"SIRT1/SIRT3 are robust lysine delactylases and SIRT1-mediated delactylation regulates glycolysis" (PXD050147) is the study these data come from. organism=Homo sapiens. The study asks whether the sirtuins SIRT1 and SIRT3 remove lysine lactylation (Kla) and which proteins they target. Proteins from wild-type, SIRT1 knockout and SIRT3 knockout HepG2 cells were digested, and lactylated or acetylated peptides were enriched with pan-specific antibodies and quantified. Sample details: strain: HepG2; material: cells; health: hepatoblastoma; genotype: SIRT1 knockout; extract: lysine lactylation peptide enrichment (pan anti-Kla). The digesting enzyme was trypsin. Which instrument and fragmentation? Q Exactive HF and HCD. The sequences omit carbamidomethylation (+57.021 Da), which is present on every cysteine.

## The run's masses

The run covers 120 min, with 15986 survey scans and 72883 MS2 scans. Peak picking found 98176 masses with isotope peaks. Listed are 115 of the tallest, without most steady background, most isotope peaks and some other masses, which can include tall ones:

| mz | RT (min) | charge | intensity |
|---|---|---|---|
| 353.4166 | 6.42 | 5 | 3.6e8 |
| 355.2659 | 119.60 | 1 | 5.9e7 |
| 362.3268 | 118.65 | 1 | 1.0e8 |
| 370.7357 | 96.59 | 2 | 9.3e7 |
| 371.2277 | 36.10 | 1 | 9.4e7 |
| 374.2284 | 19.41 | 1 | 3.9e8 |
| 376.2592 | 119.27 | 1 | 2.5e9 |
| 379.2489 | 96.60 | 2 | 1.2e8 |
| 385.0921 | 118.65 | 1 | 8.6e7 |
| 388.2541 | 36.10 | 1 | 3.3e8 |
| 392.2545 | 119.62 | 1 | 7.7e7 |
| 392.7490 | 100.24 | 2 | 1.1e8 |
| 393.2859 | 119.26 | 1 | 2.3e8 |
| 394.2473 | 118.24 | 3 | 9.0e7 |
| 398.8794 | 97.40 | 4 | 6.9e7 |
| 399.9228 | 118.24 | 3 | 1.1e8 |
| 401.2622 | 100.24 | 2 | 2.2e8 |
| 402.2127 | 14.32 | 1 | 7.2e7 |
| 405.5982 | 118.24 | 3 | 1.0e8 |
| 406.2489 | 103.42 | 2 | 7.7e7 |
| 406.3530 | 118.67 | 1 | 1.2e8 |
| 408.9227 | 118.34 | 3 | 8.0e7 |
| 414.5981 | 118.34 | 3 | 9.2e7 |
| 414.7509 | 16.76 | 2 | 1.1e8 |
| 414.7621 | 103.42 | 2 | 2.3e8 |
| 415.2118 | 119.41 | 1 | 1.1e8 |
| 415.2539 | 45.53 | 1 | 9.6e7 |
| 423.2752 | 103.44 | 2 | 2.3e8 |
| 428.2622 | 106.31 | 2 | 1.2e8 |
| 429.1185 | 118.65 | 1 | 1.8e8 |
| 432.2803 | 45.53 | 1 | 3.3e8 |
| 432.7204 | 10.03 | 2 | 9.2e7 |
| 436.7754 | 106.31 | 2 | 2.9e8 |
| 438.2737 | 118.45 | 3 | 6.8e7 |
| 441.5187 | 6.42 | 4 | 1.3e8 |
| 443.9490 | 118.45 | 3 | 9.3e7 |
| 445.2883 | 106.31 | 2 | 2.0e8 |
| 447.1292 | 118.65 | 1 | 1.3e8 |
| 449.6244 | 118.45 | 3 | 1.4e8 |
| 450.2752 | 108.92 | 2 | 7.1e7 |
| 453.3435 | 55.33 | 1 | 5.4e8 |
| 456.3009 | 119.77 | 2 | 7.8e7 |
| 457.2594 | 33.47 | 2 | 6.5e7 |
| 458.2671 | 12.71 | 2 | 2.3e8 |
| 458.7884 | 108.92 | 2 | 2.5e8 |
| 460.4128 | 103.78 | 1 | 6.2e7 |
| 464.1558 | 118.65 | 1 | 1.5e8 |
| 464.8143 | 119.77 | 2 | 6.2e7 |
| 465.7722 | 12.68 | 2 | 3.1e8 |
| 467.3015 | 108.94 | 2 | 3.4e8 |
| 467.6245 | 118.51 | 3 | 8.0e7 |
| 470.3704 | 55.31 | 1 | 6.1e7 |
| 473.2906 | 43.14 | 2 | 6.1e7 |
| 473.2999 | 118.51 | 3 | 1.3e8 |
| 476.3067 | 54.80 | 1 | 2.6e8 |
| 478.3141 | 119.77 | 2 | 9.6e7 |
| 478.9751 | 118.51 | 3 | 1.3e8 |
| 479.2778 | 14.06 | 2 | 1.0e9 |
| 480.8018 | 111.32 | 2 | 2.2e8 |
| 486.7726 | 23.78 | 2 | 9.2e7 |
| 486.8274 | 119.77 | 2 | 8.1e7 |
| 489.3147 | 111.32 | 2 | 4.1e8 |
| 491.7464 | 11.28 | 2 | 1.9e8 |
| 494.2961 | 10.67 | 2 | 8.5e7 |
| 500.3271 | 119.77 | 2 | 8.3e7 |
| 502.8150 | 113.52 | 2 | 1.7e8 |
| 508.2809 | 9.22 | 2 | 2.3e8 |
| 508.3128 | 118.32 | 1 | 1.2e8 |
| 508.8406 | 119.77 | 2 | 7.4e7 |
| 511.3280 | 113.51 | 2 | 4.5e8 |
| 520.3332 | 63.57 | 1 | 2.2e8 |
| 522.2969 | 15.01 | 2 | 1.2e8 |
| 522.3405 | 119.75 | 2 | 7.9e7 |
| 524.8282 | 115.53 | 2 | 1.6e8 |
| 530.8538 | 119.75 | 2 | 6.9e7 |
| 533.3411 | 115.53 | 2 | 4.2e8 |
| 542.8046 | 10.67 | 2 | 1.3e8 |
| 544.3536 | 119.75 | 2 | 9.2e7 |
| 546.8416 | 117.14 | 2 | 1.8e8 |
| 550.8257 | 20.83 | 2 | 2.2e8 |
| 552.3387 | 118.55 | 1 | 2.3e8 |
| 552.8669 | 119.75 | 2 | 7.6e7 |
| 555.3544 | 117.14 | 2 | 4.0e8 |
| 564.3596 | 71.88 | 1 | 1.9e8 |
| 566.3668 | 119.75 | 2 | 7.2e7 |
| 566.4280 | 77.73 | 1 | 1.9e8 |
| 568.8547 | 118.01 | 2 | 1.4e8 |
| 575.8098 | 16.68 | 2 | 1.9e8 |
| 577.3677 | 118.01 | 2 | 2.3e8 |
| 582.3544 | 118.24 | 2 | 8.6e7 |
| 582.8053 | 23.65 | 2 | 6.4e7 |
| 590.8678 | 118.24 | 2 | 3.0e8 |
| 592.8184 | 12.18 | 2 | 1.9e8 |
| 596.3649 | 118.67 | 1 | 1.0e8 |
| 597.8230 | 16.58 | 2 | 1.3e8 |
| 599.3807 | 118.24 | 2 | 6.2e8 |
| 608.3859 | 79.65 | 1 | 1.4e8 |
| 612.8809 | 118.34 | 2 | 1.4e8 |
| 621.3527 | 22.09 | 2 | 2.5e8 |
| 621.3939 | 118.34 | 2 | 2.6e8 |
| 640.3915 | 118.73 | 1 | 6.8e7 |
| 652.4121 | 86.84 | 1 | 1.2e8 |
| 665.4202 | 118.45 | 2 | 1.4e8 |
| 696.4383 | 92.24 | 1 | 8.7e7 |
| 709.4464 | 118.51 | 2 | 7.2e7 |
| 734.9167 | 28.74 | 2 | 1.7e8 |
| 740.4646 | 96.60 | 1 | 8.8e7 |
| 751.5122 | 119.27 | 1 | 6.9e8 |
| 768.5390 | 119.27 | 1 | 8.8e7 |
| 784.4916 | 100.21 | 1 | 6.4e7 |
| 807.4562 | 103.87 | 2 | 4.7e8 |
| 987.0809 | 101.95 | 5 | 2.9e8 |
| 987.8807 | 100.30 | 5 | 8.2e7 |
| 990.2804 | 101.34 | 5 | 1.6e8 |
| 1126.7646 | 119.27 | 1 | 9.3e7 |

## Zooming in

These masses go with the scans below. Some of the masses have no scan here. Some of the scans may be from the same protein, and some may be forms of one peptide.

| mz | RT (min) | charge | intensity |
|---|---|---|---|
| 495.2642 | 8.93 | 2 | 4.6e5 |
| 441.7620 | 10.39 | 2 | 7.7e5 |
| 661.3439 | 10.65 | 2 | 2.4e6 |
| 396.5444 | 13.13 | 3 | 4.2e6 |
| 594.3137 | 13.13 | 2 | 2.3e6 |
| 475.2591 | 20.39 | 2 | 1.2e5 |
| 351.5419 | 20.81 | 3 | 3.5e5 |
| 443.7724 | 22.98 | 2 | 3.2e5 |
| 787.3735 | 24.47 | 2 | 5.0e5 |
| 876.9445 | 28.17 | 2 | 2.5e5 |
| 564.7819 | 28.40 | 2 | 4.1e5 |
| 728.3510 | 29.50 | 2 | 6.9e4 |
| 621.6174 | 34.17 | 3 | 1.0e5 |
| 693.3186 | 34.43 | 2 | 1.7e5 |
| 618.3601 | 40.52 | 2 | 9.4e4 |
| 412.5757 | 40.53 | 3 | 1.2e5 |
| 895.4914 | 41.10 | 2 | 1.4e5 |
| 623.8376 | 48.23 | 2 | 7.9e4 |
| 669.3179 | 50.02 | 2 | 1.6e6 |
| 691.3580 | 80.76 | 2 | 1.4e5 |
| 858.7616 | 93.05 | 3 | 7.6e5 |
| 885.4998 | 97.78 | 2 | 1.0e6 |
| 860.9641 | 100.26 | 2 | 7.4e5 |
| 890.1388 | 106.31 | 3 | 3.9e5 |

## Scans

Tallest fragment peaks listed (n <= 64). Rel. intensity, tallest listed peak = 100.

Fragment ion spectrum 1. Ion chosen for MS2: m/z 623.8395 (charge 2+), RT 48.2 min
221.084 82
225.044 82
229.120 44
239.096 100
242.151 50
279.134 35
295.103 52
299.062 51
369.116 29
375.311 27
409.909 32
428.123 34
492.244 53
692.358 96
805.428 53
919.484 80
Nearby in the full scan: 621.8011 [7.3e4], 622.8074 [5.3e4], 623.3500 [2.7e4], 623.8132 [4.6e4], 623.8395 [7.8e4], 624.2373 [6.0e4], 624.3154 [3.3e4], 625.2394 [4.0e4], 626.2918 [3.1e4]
Sequences that fit:
#1 LDVNIK(lac)STER, high, 90%
From: Synaptosomal-associated protein 29 (SNAP29, O95721)
Interpreted peaks:
221.084 82 n/a
225.044 82 n/a
229.120 44 b2+
239.096 100 n/a
242.151 50 n/a
279.134 35 n/a
295.103 52 n/a
299.062 51 n/a
369.116 29 n/a
375.311 27 n/a
409.909 32 n/a
428.123 34 n/a
492.244 53 y4+
692.358 96 y5+
805.428 53 y6+
919.484 80 y7+

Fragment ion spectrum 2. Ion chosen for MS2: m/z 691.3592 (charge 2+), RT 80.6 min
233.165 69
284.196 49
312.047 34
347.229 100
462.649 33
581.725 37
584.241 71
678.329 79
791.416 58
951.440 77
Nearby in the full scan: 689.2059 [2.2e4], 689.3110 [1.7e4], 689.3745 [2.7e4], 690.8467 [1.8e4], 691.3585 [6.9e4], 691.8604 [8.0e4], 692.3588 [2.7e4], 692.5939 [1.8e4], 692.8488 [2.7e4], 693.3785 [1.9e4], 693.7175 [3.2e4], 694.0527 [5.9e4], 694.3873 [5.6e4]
Sequences that fit:
#1 AVLFCLSEDK(lac)K, moderate, 65%
#2 AVLFCLSEDKK(lac), very low, 10%
The peaks do not settle the modification site.
From: Cofilin-1 (CFL1, P23528), if the peptide is right
Interpreted peaks, taking the likeliest candidate:
233.165 69 n/a
284.196 49 b3+
312.047 34 n/a
347.229 100 y2+
462.649 33 n/a
581.725 37 n/a
584.241 71 n/a
678.329 79 y5+
791.416 58 b7+
951.440 77 y7+

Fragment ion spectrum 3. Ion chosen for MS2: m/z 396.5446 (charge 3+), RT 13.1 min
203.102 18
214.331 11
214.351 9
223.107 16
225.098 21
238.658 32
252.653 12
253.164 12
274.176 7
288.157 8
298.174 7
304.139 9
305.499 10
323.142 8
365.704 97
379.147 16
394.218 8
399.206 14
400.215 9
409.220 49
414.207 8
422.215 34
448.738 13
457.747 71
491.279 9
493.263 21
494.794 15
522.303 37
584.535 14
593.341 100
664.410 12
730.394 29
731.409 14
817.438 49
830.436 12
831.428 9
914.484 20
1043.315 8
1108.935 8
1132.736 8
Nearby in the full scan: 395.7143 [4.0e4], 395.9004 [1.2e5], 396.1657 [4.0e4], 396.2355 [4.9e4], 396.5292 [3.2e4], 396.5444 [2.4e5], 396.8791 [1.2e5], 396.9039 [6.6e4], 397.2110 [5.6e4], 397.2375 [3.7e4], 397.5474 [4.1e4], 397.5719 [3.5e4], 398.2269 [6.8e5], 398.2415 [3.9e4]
Sequences that fit:
#1 TTAPSHAK(lac)FR, moderate, 80%
From: Serine/threonine-protein phosphatase 1 regulatory subunit 10 (PPP1R10, Q96QC0), if the peptide is right
Interpreted peaks:
203.102 18 b2+
214.331 11 n/a
214.351 9 n/a
223.107 16 n/a
225.098 21 internal SH
238.658 32 n/a
252.653 12 n/a
253.164 12 n/a
274.176 7 n/a
288.157 8 n/a
298.174 7 n/a
304.139 9 n/a
305.499 10 y7+++
323.142 8 n/a
365.704 97 y5++
379.147 16 n/a
394.218 8 n/a
399.206 14 n/a
400.215 9 y6-H2O++
409.220 49 y6++
414.207 8 n/a
422.215 34 n/a
448.738 13 y7-H2O++
457.747 71 y7++
491.279 9 n/a
493.263 21 y8++
494.794 15 n/a
522.303 37 y3+
584.535 14 n/a
593.341 100 y4+
664.410 12 n/a
730.394 29 y5+
731.409 14 n/a
817.438 49 y6+
830.436 12 n/a
831.428 9 n/a
914.484 20 y7+
1043.315 8 n/a
1108.935 8 n/a
1132.736 8 n/a

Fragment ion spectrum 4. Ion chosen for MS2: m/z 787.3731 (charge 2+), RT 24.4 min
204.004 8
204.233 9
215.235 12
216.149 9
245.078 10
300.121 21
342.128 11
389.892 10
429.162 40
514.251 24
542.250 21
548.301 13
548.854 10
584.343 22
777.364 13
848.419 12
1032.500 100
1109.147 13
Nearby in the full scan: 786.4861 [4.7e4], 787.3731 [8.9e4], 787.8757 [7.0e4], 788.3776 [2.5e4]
Sequences that fit:
#1 SPDELPSAGGDGGK(lac)SK, very low, 35%
From: Protein diaphanous homolog 1 (DIAPH1, O60610), if the peptide is right
Interpreted peaks:
204.004 8 n/a
204.233 9 n/a
215.235 12 n/a
216.149 9 n/a
245.078 10 internal DE
300.121 21 b3+
342.128 11 n/a
389.892 10 n/a
429.162 40 b4+
514.251 24 a5+
542.250 21 b5+
548.301 13 y5+
548.854 10 n/a
584.343 22 n/a
777.364 13 y8+
848.419 12 y9+
1032.500 100 y11+
1109.147 13 n/a

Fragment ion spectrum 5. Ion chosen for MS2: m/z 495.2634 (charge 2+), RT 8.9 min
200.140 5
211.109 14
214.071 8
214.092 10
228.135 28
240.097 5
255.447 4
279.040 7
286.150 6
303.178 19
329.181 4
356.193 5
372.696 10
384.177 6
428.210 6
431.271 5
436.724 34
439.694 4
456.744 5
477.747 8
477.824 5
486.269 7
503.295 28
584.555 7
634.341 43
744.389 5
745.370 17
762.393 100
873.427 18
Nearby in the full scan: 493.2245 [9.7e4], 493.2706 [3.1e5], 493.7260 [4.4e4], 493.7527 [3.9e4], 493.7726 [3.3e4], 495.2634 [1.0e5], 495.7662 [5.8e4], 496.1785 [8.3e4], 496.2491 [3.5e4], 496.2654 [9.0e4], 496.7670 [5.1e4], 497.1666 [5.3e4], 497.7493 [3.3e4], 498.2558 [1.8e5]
Sequences that fit:
#1 VQQMK(lac)QR, high, 90%
From: Tyrosine-protein phosphatase non-receptor type 2 (PTPN2, P17706)
Interpreted peaks:
200.140 5 a2+
211.109 14 b2-NH3+
214.071 8 n/a
214.092 10 n/a
228.135 28 b2+
240.097 5 n/a
255.447 4 n/a
279.040 7 n/a
286.150 6 y2-NH3+
303.178 19 y2+
329.181 4 internal K(lac)Q
356.193 5 b3+
372.696 10 n/a
384.177 6 n/a
428.210 6 n/a
431.271 5 n/a
436.724 34 n/a
439.694 4 n/a
456.744 5 n/a
477.747 8 n/a
477.824 5 n/a
486.269 7 y3-NH3+
503.295 28 y3+
584.555 7 n/a
634.341 43 y4+
744.389 5 n/a
745.370 17 y5-NH3+
762.393 100 y5+
873.427 18 y6-NH3+

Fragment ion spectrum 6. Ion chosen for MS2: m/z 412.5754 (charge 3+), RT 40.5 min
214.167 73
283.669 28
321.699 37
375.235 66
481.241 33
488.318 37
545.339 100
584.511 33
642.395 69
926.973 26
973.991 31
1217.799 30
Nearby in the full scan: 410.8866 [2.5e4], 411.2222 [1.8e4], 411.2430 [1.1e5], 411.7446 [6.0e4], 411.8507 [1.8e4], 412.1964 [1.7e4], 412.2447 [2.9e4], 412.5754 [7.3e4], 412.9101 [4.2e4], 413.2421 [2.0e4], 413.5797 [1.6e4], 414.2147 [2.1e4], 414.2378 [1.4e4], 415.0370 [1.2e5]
Sequences that fit:
#1 LTHELPGIK(lac)R, high, 90%
From: Deoxynucleotidyltransferase terminal-interacting protein 1 (DNTTIP1, Q9H147)
Interpreted peaks:
214.167 73 n/a
283.669 28 n/a
321.699 37 y5++
375.235 66 y2+
481.241 33 b4+
488.318 37 y3+
545.339 100 y4+
584.511 33 n/a
642.395 69 y5+
926.973 26 n/a
973.991 31 n/a
1217.799 30 n/a

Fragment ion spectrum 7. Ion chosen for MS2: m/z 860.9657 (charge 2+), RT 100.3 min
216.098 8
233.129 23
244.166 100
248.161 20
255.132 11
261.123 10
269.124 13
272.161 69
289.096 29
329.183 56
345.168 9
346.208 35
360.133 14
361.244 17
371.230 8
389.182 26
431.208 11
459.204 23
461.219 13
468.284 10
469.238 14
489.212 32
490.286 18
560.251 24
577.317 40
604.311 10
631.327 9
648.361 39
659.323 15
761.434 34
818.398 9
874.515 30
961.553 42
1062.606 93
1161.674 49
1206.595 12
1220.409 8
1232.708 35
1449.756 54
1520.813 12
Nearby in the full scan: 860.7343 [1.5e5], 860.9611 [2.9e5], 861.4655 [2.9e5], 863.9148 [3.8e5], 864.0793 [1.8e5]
Sequences that fit:
#1 K(lac)AGCAVTSLLASELTK, moderate, 75%
From: Protein diaphanous homolog 1 (DIAPH1, O60610), if the peptide is right
Interpreted peaks:
216.098 8 n/a
233.129 23 n/a
244.166 100 a2+
248.161 20 y2+
255.132 11 b2-NH3+
261.123 10 n/a
269.124 13 n/a
272.161 69 b2+
289.096 29 internal AGC
329.183 56 b3+
345.168 9 n/a
346.208 35 n/a
360.133 14 internal AGCA
361.244 17 y3+
371.230 8 n/a
389.182 26 n/a
431.208 11 n/a
459.204 23 n/a
461.219 13 a4+
468.284 10 n/a
469.238 14 n/a
489.212 32 b4+
490.286 18 y4+
560.251 24 b5+
577.317 40 y5+
604.311 10 n/a
631.327 9 y6-NH3+
648.361 39 y6+
659.323 15 b6+
761.434 34 y7+
818.398 9 n/a
874.515 30 y8+
961.553 42 y9+
1062.606 93 y10+
1161.674 49 y11+
1206.595 12 n/a
1220.409 8 n/a
1232.708 35 y12+
1449.756 54 y14+
1520.813 12 y15+

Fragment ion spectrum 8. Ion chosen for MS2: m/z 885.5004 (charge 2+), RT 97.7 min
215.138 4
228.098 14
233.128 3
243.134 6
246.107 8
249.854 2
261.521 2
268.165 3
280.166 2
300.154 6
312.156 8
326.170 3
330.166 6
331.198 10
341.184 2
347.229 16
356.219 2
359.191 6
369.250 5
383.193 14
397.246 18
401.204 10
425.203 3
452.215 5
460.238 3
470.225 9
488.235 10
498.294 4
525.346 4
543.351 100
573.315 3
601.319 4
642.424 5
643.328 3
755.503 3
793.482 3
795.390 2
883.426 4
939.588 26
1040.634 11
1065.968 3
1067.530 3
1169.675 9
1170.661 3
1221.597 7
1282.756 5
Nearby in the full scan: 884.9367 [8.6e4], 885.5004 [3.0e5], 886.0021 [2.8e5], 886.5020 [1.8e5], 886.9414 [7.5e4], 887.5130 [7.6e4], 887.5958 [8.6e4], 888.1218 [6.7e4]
Sequences that fit:
#1 STGLELETPSLVPVK(lac)K, high, 85%
#2 STGLELETPSLVPVKK(lac), very low, 5%
The peaks do not settle the modification site.
From: Serine/threonine-protein phosphatase 1 regulatory subunit 10 (PPP1R10, Q96QC0)
Interpreted peaks, taking the likeliest candidate:
215.138 4 internal LE-CO
228.098 14 b3-H2O+
233.128 3 n/a
243.134 6 internal LE
246.107 8 b3+
249.854 2 n/a
261.521 2 n/a
268.165 3 n/a
280.166 2 n/a
300.154 6 internal GLE
312.156 8 n/a
326.170 3 n/a
330.166 6 n/a
331.198 10 a4+
341.184 2 b4-H2O+
347.229 16 y2+
356.219 2 internal LEL
359.191 6 b4+
369.250 5 n/a
383.193 14 n/a
397.246 18 internal PVK(lac)
401.204 10 internal TGLE
425.203 3 n/a
452.215 5 n/a
460.238 3 a5+
470.225 9 b5-H2O+
488.235 10 b5+
498.294 4 n/a
525.346 4 n/a
543.351 100 y4+
573.315 3 n/a
601.319 4 b6+
642.424 5 y5+
643.328 3 n/a
755.503 3 y6+
793.482 3 n/a
795.390 2 n/a
883.426 4 n/a
939.588 26 y8+
1040.634 11 y9+
1065.968 3 n/a
1067.530 3 n/a
1169.675 9 y10+
1170.661 3 n/a
1221.597 7 n/a
1282.756 5 y11+

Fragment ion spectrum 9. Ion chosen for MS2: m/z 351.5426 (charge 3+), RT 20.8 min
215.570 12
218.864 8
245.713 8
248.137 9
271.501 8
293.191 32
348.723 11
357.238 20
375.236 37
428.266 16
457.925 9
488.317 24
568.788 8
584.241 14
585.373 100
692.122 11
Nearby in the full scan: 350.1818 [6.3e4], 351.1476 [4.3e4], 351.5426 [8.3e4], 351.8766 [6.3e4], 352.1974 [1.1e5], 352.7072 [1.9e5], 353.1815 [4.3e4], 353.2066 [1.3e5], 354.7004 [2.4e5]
Sequences that fit:
#1 LEAPGPLK(lac)R, low, 40%
From: Serine/threonine-protein kinase SBK1 (SBK1, Q52WX2), if the peptide is right
Interpreted peaks:
215.570 12 n/a
218.864 8 n/a
245.713 8 n/a
248.137 9 n/a
271.501 8 n/a
293.191 32 y4++
348.723 11 n/a
357.238 20 n/a
375.236 37 y2+
428.266 16 n/a
457.925 9 n/a
488.317 24 y3+
568.788 8 n/a
584.241 14 n/a
585.373 100 y4+
692.122 11 n/a

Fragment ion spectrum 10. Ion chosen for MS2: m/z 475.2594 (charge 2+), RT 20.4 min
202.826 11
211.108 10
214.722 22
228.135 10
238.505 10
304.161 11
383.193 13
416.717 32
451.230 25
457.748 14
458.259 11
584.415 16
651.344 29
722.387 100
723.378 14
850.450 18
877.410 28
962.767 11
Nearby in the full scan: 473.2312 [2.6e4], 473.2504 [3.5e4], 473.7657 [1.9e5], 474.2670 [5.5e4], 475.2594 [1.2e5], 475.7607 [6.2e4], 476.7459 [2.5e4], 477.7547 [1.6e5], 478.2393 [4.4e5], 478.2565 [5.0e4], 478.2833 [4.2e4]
Sequences that fit:
#1 VQAK(lac)FER, high, 90%
From: Microtubule cross-linking factor 1 (MTCL1, Q9Y4B5)
Interpreted peaks:
202.826 11 n/a
211.108 10 b2-NH3+
214.722 22 n/a
228.135 10 b2+
238.505 10 n/a
304.161 11 y2+
383.193 13 n/a
416.717 32 y6-H2O++
451.230 25 y3+
457.748 14 n/a
458.259 11 n/a
584.415 16 n/a
651.344 29 y4+
722.387 100 y5+
723.378 14 n/a
850.450 18 y6+
877.410 28 n/a
962.767 11 n/a

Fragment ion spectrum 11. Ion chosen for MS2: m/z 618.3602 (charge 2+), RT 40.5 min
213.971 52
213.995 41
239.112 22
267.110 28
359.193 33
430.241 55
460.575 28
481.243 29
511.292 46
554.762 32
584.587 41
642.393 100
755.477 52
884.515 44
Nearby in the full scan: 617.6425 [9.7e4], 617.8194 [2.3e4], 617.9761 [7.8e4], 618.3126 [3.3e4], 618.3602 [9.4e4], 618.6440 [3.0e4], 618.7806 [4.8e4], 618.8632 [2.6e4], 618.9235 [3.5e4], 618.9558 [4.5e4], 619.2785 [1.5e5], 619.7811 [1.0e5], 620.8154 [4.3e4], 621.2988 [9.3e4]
Sequences that fit:
#1 LTHELPGIK(lac)R, low, 40%
From: Deoxynucleotidyltransferase terminal-interacting protein 1 (DNTTIP1, Q9H147), if the peptide is right
Interpreted peaks:
213.971 52 n/a
213.995 41 n/a
239.112 22 internal TH
267.110 28 internal HE
359.193 33 n/a
430.241 55 n/a
460.575 28 n/a
481.243 29 b4+
511.292 46 y8++
554.762 32 n/a
584.587 41 n/a
642.393 100 y5+
755.477 52 y6+
884.515 44 y7+

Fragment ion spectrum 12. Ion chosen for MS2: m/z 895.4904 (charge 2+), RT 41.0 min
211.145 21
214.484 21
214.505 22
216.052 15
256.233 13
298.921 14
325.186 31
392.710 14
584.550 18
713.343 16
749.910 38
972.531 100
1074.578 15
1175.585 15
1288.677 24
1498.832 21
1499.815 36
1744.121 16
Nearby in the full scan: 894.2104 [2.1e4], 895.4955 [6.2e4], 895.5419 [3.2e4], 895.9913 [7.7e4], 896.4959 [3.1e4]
Sequences that fit:
#1 YKPLNTTPNATK(lac)EIK, very low, 25%
#2 YKPLNTTPNATKEIK(lac), very low, 5%
The peaks do not settle the modification site.
From: Serine/threonine-protein phosphatase 1 regulatory subunit 10 (PPP1R10, Q96QC0), if the peptide is right
Interpreted peaks, taking the likeliest candidate:
211.145 21 internal PL
214.484 21 n/a
214.505 22 n/a
216.052 15 n/a
256.233 13 n/a
298.921 14 n/a
325.186 31 internal PLN
392.710 14 n/a
584.550 18 n/a
713.343 16 internal PNATK(lac)E
749.910 38 y13++
972.531 100 y8+
1074.578 15 n/a
1175.585 15 n/a
1288.677 24 y11+
1498.832 21 y13+
1499.815 36 n/a
1744.121 16 n/a

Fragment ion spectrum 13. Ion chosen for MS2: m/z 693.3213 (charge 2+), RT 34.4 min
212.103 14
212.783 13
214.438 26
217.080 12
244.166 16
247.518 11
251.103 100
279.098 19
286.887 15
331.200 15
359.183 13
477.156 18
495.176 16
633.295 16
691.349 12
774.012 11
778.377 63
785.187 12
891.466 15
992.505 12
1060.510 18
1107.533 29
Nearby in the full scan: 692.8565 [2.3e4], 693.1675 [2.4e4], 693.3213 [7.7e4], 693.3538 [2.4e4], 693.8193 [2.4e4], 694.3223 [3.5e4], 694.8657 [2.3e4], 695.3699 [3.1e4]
Sequences that fit:
#1 DYDTLSK(lac)CSPK, high, 90%
From: BAR/IMD domain-containing adapter protein 2-like 1 (BAIAP2L1, Q9UHR4)
Interpreted peaks:
212.103 14 n/a
212.783 13 n/a
214.438 26 n/a
217.080 12 n/a
244.166 16 y2+
247.518 11 n/a
251.103 100 a2+
279.098 19 b2+
286.887 15 n/a
331.200 15 y3+
359.183 13 n/a
477.156 18 b4-H2O+
495.176 16 b4+
633.295 16 n/a
691.349 12 y5+
774.012 11 n/a
778.377 63 y6+
785.187 12 n/a
891.466 15 y7+
992.505 12 y8+
1060.510 18 n/a
1107.533 29 y9+

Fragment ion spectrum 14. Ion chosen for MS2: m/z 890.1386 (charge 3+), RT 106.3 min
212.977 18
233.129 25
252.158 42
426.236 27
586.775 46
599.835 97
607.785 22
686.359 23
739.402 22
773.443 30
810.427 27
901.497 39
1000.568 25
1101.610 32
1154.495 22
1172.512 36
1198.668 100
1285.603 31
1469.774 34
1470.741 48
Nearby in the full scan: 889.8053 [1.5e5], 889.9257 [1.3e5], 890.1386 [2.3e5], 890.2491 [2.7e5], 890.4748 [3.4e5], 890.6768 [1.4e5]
Sequences that fit:
#1 AAGGGSYK(lac)GHVDILAPTVQELAALEK selected as M+1, low, 40%
From: ATP-dependent RNA helicase DDX1 (DDX1, Q92499), if the peptide is right
Interpreted peaks:
212.977 18 n/a
233.129 25 n/a
252.158 42 n/a
426.236 27 internal PTVQ
586.775 46 b12++
599.835 97 y11++
607.785 22 n/a
686.359 23 n/a
739.402 22 n/a
773.443 30 y7+
810.427 27 n/a
901.497 39 y8+
1000.568 25 y9+
1101.610 32 y10+
1154.495 22 n/a
1172.512 36 b12+
1198.668 100 y11+
1285.603 31 b13+
1469.774 34 n/a
1470.741 48 n/a

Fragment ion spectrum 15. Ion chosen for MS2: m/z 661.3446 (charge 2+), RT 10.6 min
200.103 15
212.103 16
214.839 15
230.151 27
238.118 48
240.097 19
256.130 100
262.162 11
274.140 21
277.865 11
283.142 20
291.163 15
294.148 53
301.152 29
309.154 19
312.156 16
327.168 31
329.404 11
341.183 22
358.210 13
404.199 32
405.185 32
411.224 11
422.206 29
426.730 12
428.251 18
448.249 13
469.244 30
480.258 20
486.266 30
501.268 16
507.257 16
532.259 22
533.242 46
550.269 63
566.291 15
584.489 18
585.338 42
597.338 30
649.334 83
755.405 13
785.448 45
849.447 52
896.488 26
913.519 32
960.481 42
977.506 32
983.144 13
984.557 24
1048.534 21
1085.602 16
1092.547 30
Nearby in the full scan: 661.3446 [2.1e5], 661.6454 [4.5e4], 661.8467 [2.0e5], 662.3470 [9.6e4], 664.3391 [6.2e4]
Sequences that fit:
#1 ATTAQK(lac)VQQM(ox)K, high, 90%
From: Tyrosine-protein phosphatase non-receptor type 2 (PTPN2, P17706)
Interpreted peaks:
200.103 15 internal AQ
212.103 16 n/a
214.839 15 n/a
230.151 27 y2-CH4SO+
238.118 48 n/a
240.097 19 n/a
256.130 100 b3-H2O+
262.162 11 n/a
274.140 21 b3+
277.865 11 n/a
283.142 20 internal TAQ-H2O
291.163 15 n/a
294.148 53 y2+
301.152 29 internal TAQ
309.154 19 n/a
312.156 16 n/a
327.168 31 b4-H2O+
329.404 11 n/a
341.183 22 n/a
358.210 13 y3-CH4SO+
404.199 32 y3-H2O+
405.185 32 y3-NH3+
411.224 11 n/a
422.206 29 y3+
426.730 12 n/a
428.251 18 internal QK(lac)V
448.249 13 n/a
469.244 30 n/a
480.258 20 n/a
486.266 30 y4-CH4SO+
501.268 16 internal TAQK(lac)
507.257 16 n/a
532.259 22 n/a
533.242 46 y4-NH3+
550.269 63 y4+
566.291 15 y9-H2O++
584.489 18 n/a
585.338 42 y5-CH4SO+
597.338 30 n/a
649.334 83 y5+
755.405 13 n/a
785.448 45 y6-CH4SO+
849.447 52 y6+
896.488 26 n/a
913.519 32 n/a
960.481 42 y7-NH3+
977.506 32 y7+
983.144 13 n/a
984.557 24 n/a
1048.534 21 y8+
1085.602 16 n/a
1092.547 30 n/a

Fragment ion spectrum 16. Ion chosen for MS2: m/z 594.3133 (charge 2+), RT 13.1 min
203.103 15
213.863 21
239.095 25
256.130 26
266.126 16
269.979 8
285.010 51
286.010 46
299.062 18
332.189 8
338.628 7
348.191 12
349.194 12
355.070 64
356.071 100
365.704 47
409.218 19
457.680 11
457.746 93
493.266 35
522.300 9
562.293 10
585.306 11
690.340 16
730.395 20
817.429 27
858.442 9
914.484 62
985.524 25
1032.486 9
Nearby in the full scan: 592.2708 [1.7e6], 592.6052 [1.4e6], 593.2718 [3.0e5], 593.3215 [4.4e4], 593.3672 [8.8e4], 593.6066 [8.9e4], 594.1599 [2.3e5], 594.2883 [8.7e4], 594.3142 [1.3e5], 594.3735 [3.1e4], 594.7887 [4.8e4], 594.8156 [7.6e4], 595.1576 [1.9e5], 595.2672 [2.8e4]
Sequences that fit:
#1 TTAPSHAK(lac)FR, moderate, 80%
From: Serine/threonine-protein phosphatase 1 regulatory subunit 10 (PPP1R10, Q96QC0), if the peptide is right
Interpreted peaks:
203.103 15 b2+
213.863 21 n/a
239.095 25 n/a
256.130 26 b3-H2O+
266.126 16 n/a
269.979 8 n/a
285.010 51 n/a
286.010 46 n/a
299.062 18 n/a
332.189 8 n/a
338.628 7 n/a
348.191 12 internal K(lac)F
349.194 12 n/a
355.070 64 n/a
356.071 100 n/a
365.704 47 y5++
409.218 19 y6++
457.680 11 n/a
457.746 93 y7++
493.266 35 y8++
522.300 9 y3+
562.293 10 n/a
585.306 11 p-H2O++
690.340 16 n/a
730.395 20 y5+
817.429 27 y6+
858.442 9 n/a
914.484 62 y7+
985.524 25 y8+
1032.486 9 n/a

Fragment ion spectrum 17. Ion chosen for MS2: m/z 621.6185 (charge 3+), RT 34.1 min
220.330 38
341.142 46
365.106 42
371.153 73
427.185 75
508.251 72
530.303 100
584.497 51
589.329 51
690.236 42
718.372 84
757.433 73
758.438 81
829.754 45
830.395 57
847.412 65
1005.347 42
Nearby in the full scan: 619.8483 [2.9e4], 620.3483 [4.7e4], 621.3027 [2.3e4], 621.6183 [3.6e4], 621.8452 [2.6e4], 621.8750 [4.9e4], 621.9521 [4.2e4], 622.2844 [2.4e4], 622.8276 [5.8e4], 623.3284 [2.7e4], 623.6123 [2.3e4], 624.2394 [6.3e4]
Sequences that fit:
#1 HELQANCYEEVK(lac)DR, low, 40%
From: Cofilin-1 (CFL1, P23528), if the peptide is right
Interpreted peaks:
220.330 38 n/a
341.142 46 n/a
365.106 42 n/a
371.153 73 n/a
427.185 75 b7++
508.251 72 b4+
530.303 100 n/a
584.497 51 n/a
589.329 51 y4+
690.236 42 n/a
718.372 84 y5+
757.433 73 n/a
758.438 81 n/a
829.754 45 n/a
830.395 57 y6-NH3+
847.412 65 y6+
1005.347 42 n/a

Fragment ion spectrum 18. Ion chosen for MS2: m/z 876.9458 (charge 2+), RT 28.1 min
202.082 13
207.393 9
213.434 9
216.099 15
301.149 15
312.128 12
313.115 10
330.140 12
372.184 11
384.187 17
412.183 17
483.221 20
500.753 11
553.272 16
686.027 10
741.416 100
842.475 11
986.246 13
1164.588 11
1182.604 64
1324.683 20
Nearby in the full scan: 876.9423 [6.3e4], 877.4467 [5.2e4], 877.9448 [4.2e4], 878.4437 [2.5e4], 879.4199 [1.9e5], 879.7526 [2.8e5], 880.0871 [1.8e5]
Sequences that fit:
#1 QSNVAAPGDATPPAEK(lac)K, low, 40%
From: Serine/threonine-protein phosphatase 1 regulatory subunit 10 (PPP1R10, Q96QC0), if the peptide is right
Interpreted peaks:
202.082 13 internal SN
207.393 9 n/a
213.434 9 n/a
216.099 15 b2+
301.149 15 internal SNV
312.128 12 b3-H2O+
313.115 10 b3-NH3+
330.140 12 b3+
372.184 11 n/a
384.187 17 n/a
412.183 17 b4-NH3+
483.221 20 b5-NH3+
500.753 11 n/a
553.272 16 b6-H2O+
686.027 10 n/a
741.416 100 y6+
842.475 11 y7+
986.246 13 n/a
1164.588 11 y11-H2O+
1182.604 64 y11+
1324.683 20 y13+

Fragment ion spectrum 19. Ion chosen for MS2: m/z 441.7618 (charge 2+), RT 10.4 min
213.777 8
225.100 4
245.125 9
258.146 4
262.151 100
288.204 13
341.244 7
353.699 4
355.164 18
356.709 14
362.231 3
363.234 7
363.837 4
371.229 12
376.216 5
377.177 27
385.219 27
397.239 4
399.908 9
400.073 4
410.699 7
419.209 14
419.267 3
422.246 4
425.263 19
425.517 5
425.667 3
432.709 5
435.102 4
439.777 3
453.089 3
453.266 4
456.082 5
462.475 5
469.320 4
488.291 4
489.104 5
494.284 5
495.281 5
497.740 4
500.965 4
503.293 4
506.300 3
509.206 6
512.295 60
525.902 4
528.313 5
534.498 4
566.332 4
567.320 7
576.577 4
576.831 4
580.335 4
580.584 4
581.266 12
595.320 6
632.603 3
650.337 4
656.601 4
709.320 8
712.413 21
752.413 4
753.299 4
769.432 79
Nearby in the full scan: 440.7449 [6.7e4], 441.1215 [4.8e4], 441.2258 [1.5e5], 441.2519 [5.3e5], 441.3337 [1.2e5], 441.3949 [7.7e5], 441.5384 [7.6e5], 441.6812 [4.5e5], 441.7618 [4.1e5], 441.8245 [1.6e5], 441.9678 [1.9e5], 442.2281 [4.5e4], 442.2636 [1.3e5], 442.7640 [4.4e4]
Sequences that fit:
#1 LGK(lac)SHIR, moderate, 80%
#2 LGK(lac)SHLR, very low, 10%
I/L variants: identical fragment masses.
From: ATP-dependent RNA helicase DDX1 (DDX1, Q92499) (or a close relative)
Interpreted peaks, taking the likeliest candidate:
213.777 8 n/a
225.100 4 internal SH
245.125 9 n/a
258.146 4 internal GK(lac)
262.151 100 n/a
288.204 13 y2+
341.244 7 n/a
353.699 4 n/a
355.164 18 n/a
356.709 14 y5++
362.231 3 n/a
363.234 7 n/a
363.837 4 n/a
371.229 12 b3+
376.216 5 y6-H2O++
377.177 27 n/a
385.219 27 y6++
397.239 4 n/a
399.908 9 n/a
400.073 4 n/a
410.699 7 n/a
419.209 14 n/a
419.267 3 n/a
422.246 4 n/a
425.263 19 y3+
425.517 5 n/a
425.667 3 n/a
432.709 5 n/a
435.102 4 n/a
439.777 3 n/a
453.089 3 n/a
453.266 4 n/a
456.082 5 n/a
462.475 5 n/a
469.320 4 n/a
488.291 4 n/a
489.104 5 n/a
494.284 5 y4-H2O+
495.281 5 n/a
497.740 4 n/a
500.965 4 n/a
503.293 4 n/a
506.300 3 n/a
509.206 6 n/a
512.295 60 y4+
525.902 4 n/a
528.313 5 n/a
534.498 4 n/a
566.332 4 n/a
567.320 7 n/a
576.577 4 n/a
576.831 4 n/a
580.335 4 n/a
580.584 4 n/a
581.266 12 n/a
595.320 6 b5+
632.603 3 n/a
650.337 4 n/a
656.601 4 n/a
709.320 8 n/a
712.413 21 y5+
752.413 4 y6-NH3+
753.299 4 n/a
769.432 79 y6+

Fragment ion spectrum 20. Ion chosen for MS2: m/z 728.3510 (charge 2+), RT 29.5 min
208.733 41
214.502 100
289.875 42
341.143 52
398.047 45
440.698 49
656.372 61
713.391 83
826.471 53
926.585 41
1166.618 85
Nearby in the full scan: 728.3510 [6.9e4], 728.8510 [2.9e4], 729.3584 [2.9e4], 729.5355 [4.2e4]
Sequences that fit:
#1 ECPDQLGPSPK(lac)R, low, 40%
From: Nuclear receptor coactivator 2 (NCOA2, Q15596), if the peptide is right
Interpreted peaks:
208.733 41 n/a
214.502 100 n/a
289.875 42 n/a
341.143 52 internal PDQ
398.047 45 n/a
440.698 49 n/a
656.372 61 y5+
713.391 83 y6+
826.471 53 y7+
926.585 41 n/a
1166.618 85 y10+

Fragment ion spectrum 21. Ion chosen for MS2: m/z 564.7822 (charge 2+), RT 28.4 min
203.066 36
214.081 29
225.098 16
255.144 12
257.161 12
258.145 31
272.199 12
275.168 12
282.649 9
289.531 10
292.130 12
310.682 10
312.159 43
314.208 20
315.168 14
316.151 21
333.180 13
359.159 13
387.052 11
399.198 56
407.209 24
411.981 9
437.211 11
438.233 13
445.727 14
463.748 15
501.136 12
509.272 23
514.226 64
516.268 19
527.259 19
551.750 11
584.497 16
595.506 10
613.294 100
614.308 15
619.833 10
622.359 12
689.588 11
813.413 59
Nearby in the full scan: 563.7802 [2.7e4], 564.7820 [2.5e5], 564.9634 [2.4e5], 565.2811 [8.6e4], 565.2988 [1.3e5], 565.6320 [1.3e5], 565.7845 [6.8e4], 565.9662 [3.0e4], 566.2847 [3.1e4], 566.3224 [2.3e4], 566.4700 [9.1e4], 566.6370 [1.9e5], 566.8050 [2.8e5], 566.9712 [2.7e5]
Sequences that fit:
#1 SDLK(lac)VDSGVH, high, 90%
From: Histone deacetylase complex subunit SAP30 (SAP30, O75446)
Interpreted peaks:
203.066 36 b2+
214.081 29 n/a
225.098 16 n/a
255.144 12 y2+
257.161 12 n/a
258.145 31 n/a
272.199 12 n/a
275.168 12 n/a
282.649 9 n/a
289.531 10 n/a
292.130 12 n/a
310.682 10 n/a
312.159 43 n/a
314.208 20 internal LK(lac)
315.168 14 n/a
316.151 21 b3+
333.180 13 n/a
359.159 13 internal VDSG
387.052 11 n/a
399.198 56 y4+
407.209 24 y7++
411.981 9 n/a
437.211 11 n/a
438.233 13 n/a
445.727 14 n/a
463.748 15 y8++
501.136 12 n/a
509.272 23 n/a
514.226 64 y5+
516.268 19 b4+
527.259 19 n/a
551.750 11 n/a
584.497 16 n/a
595.506 10 n/a
613.294 100 y6+
614.308 15 n/a
619.833 10 n/a
622.359 12 n/a
689.588 11 n/a
813.413 59 y7+

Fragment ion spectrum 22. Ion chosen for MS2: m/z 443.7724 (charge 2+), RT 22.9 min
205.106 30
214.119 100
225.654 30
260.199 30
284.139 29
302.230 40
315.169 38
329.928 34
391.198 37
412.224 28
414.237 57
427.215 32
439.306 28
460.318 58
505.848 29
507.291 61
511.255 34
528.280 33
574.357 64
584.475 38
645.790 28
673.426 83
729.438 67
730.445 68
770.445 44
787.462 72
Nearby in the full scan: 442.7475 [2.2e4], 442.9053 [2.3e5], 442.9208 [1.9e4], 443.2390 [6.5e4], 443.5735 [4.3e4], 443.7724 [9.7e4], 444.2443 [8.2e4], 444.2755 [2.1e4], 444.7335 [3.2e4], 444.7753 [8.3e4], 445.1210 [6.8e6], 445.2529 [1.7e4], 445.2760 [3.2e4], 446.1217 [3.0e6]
Sequences that fit:
#1 VNVNK(lac)IK, high, 90%
From: Serine/threonine-protein phosphatase 1 regulatory subunit 10 (PPP1R10, Q96QC0)
Interpreted peaks:
205.106 30 n/a
214.119 100 b2+
225.654 30 n/a
260.199 30 y2+
284.139 29 n/a
302.230 40 n/a
315.169 38 n/a
329.928 34 n/a
391.198 37 n/a
412.224 28 n/a
414.237 57 internal VNK(lac)
427.215 32 n/a
439.306 28 n/a
460.318 58 y3+
505.848 29 n/a
507.291 61 n/a
511.255 34 n/a
528.280 33 internal NVNK(lac)
574.357 64 y4+
584.475 38 n/a
645.790 28 n/a
673.426 83 y5+
729.438 67 n/a
730.445 68 n/a
770.445 44 y6-NH3+
787.462 72 y6+

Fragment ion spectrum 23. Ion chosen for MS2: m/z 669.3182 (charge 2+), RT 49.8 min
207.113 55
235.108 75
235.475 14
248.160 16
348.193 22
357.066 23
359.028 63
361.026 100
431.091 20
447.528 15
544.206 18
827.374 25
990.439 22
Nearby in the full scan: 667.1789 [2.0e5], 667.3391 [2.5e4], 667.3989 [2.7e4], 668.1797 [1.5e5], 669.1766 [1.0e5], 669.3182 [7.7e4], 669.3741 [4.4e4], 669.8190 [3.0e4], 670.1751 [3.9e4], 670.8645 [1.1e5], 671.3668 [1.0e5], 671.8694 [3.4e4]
Sequences that fit:
#1 YALYDATYETK, high, 90%
From: Cofilin-1 (CFL1, P23528) (or a close relative)
Interpreted peaks:
207.113 55 a2+
235.108 75 b2+
235.475 14 n/a
248.160 16 y2+
348.193 22 b3+
357.066 23 n/a
359.028 63 n/a
361.026 100 n/a
431.091 20 n/a
447.528 15 n/a
544.206 18 n/a
827.374 25 y7+
990.439 22 y8+

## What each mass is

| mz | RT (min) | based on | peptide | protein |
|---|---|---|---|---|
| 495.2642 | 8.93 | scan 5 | VQQMK(lac)QR | PTPN2 |
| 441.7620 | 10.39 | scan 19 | LGK(lac)SHIR (I or L uncertain) | DDX1 (or a close relative) |
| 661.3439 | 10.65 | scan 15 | ATTAQK(lac)VQQM(ox)K | PTPN2 |
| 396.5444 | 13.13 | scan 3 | TTAPSHAK(lac)FR (uncertain) | PPP1R10, if the peptide is right |
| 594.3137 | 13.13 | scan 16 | TTAPSHAK(lac)FR (uncertain) | PPP1R10, if the peptide is right |
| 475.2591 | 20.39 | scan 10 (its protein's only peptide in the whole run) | VQAK(lac)FER | MTCL1 (rests on one peptide) |
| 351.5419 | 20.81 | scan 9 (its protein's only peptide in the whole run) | LEAPGPLK(lac)R (only a guess) | SBK1, if the peptide is right (rests on one peptide) |
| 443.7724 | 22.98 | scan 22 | VNVNK(lac)IK | PPP1R10 |
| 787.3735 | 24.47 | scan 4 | SPDELPSAGGDGGK(lac)SK (only a guess) | DIAPH1, if the peptide is right |
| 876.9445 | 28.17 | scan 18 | QSNVAAPGDATPPAEK(lac)K (only a guess) | PPP1R10, if the peptide is right |
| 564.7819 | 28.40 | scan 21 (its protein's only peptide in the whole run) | SDLK(lac)VDSGVH | SAP30 (rests on one peptide) |
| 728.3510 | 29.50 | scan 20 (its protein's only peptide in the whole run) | ECPDQLGPSPK(lac)R (only a guess) | NCOA2, if the peptide is right (rests on one peptide) |
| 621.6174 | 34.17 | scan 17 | HELQANCYEEVK(lac)DR (only a guess) | CFL1, if the peptide is right |
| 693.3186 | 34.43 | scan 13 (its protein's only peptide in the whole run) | DYDTLSK(lac)CSPK | BAIAP2L1 (rests on one peptide) |
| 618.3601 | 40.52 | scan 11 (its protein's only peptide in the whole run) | LTHELPGIK(lac)R (only a guess) | DNTTIP1, if the peptide is right (rests on one peptide) |
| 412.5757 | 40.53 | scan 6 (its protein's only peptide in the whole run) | LTHELPGIK(lac)R | DNTTIP1 (rests on one peptide) |
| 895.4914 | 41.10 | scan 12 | YKPLNTTPNATK(lac)EIK (only a guess) | PPP1R10, if the peptide is right |
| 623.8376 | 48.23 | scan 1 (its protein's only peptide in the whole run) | LDVNIK(lac)STER | SNAP29 (rests on one peptide) |
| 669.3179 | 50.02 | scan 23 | YALYDATYETK | CFL1 (or a close relative) |
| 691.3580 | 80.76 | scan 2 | AVLFCLSEDK(lac)K (uncertain) | CFL1, if the peptide is right |
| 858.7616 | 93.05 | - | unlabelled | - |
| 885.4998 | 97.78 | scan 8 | STGLELETPSLVPVK(lac)K (site uncertain) | PPP1R10 |
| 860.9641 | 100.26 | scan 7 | K(lac)AGCAVTSLLASELTK (uncertain) | DIAPH1, if the peptide is right |
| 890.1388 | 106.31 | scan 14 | AAGGGSYK(lac)GHVDILAPTVQELAALEK selected as M+1 (only a guess) | DDX1, if the peptide is right |

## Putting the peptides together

- Scans 5 and 15: 2 peptides of Tyrosine-protein phosphatase non-receptor type 2 (PTPN2, P17706). These scans cover residues 359-371 of its 415 residues.
- Scans 8 and 22: 2 peptides of Serine/threonine-protein phosphatase 1 regulatory subunit 10 (PPP1R10, Q96QC0). These scans cover residues 210-225 and 421-427 of its 940 residues. Scans 3, 12, 16 and 18 may belong here too.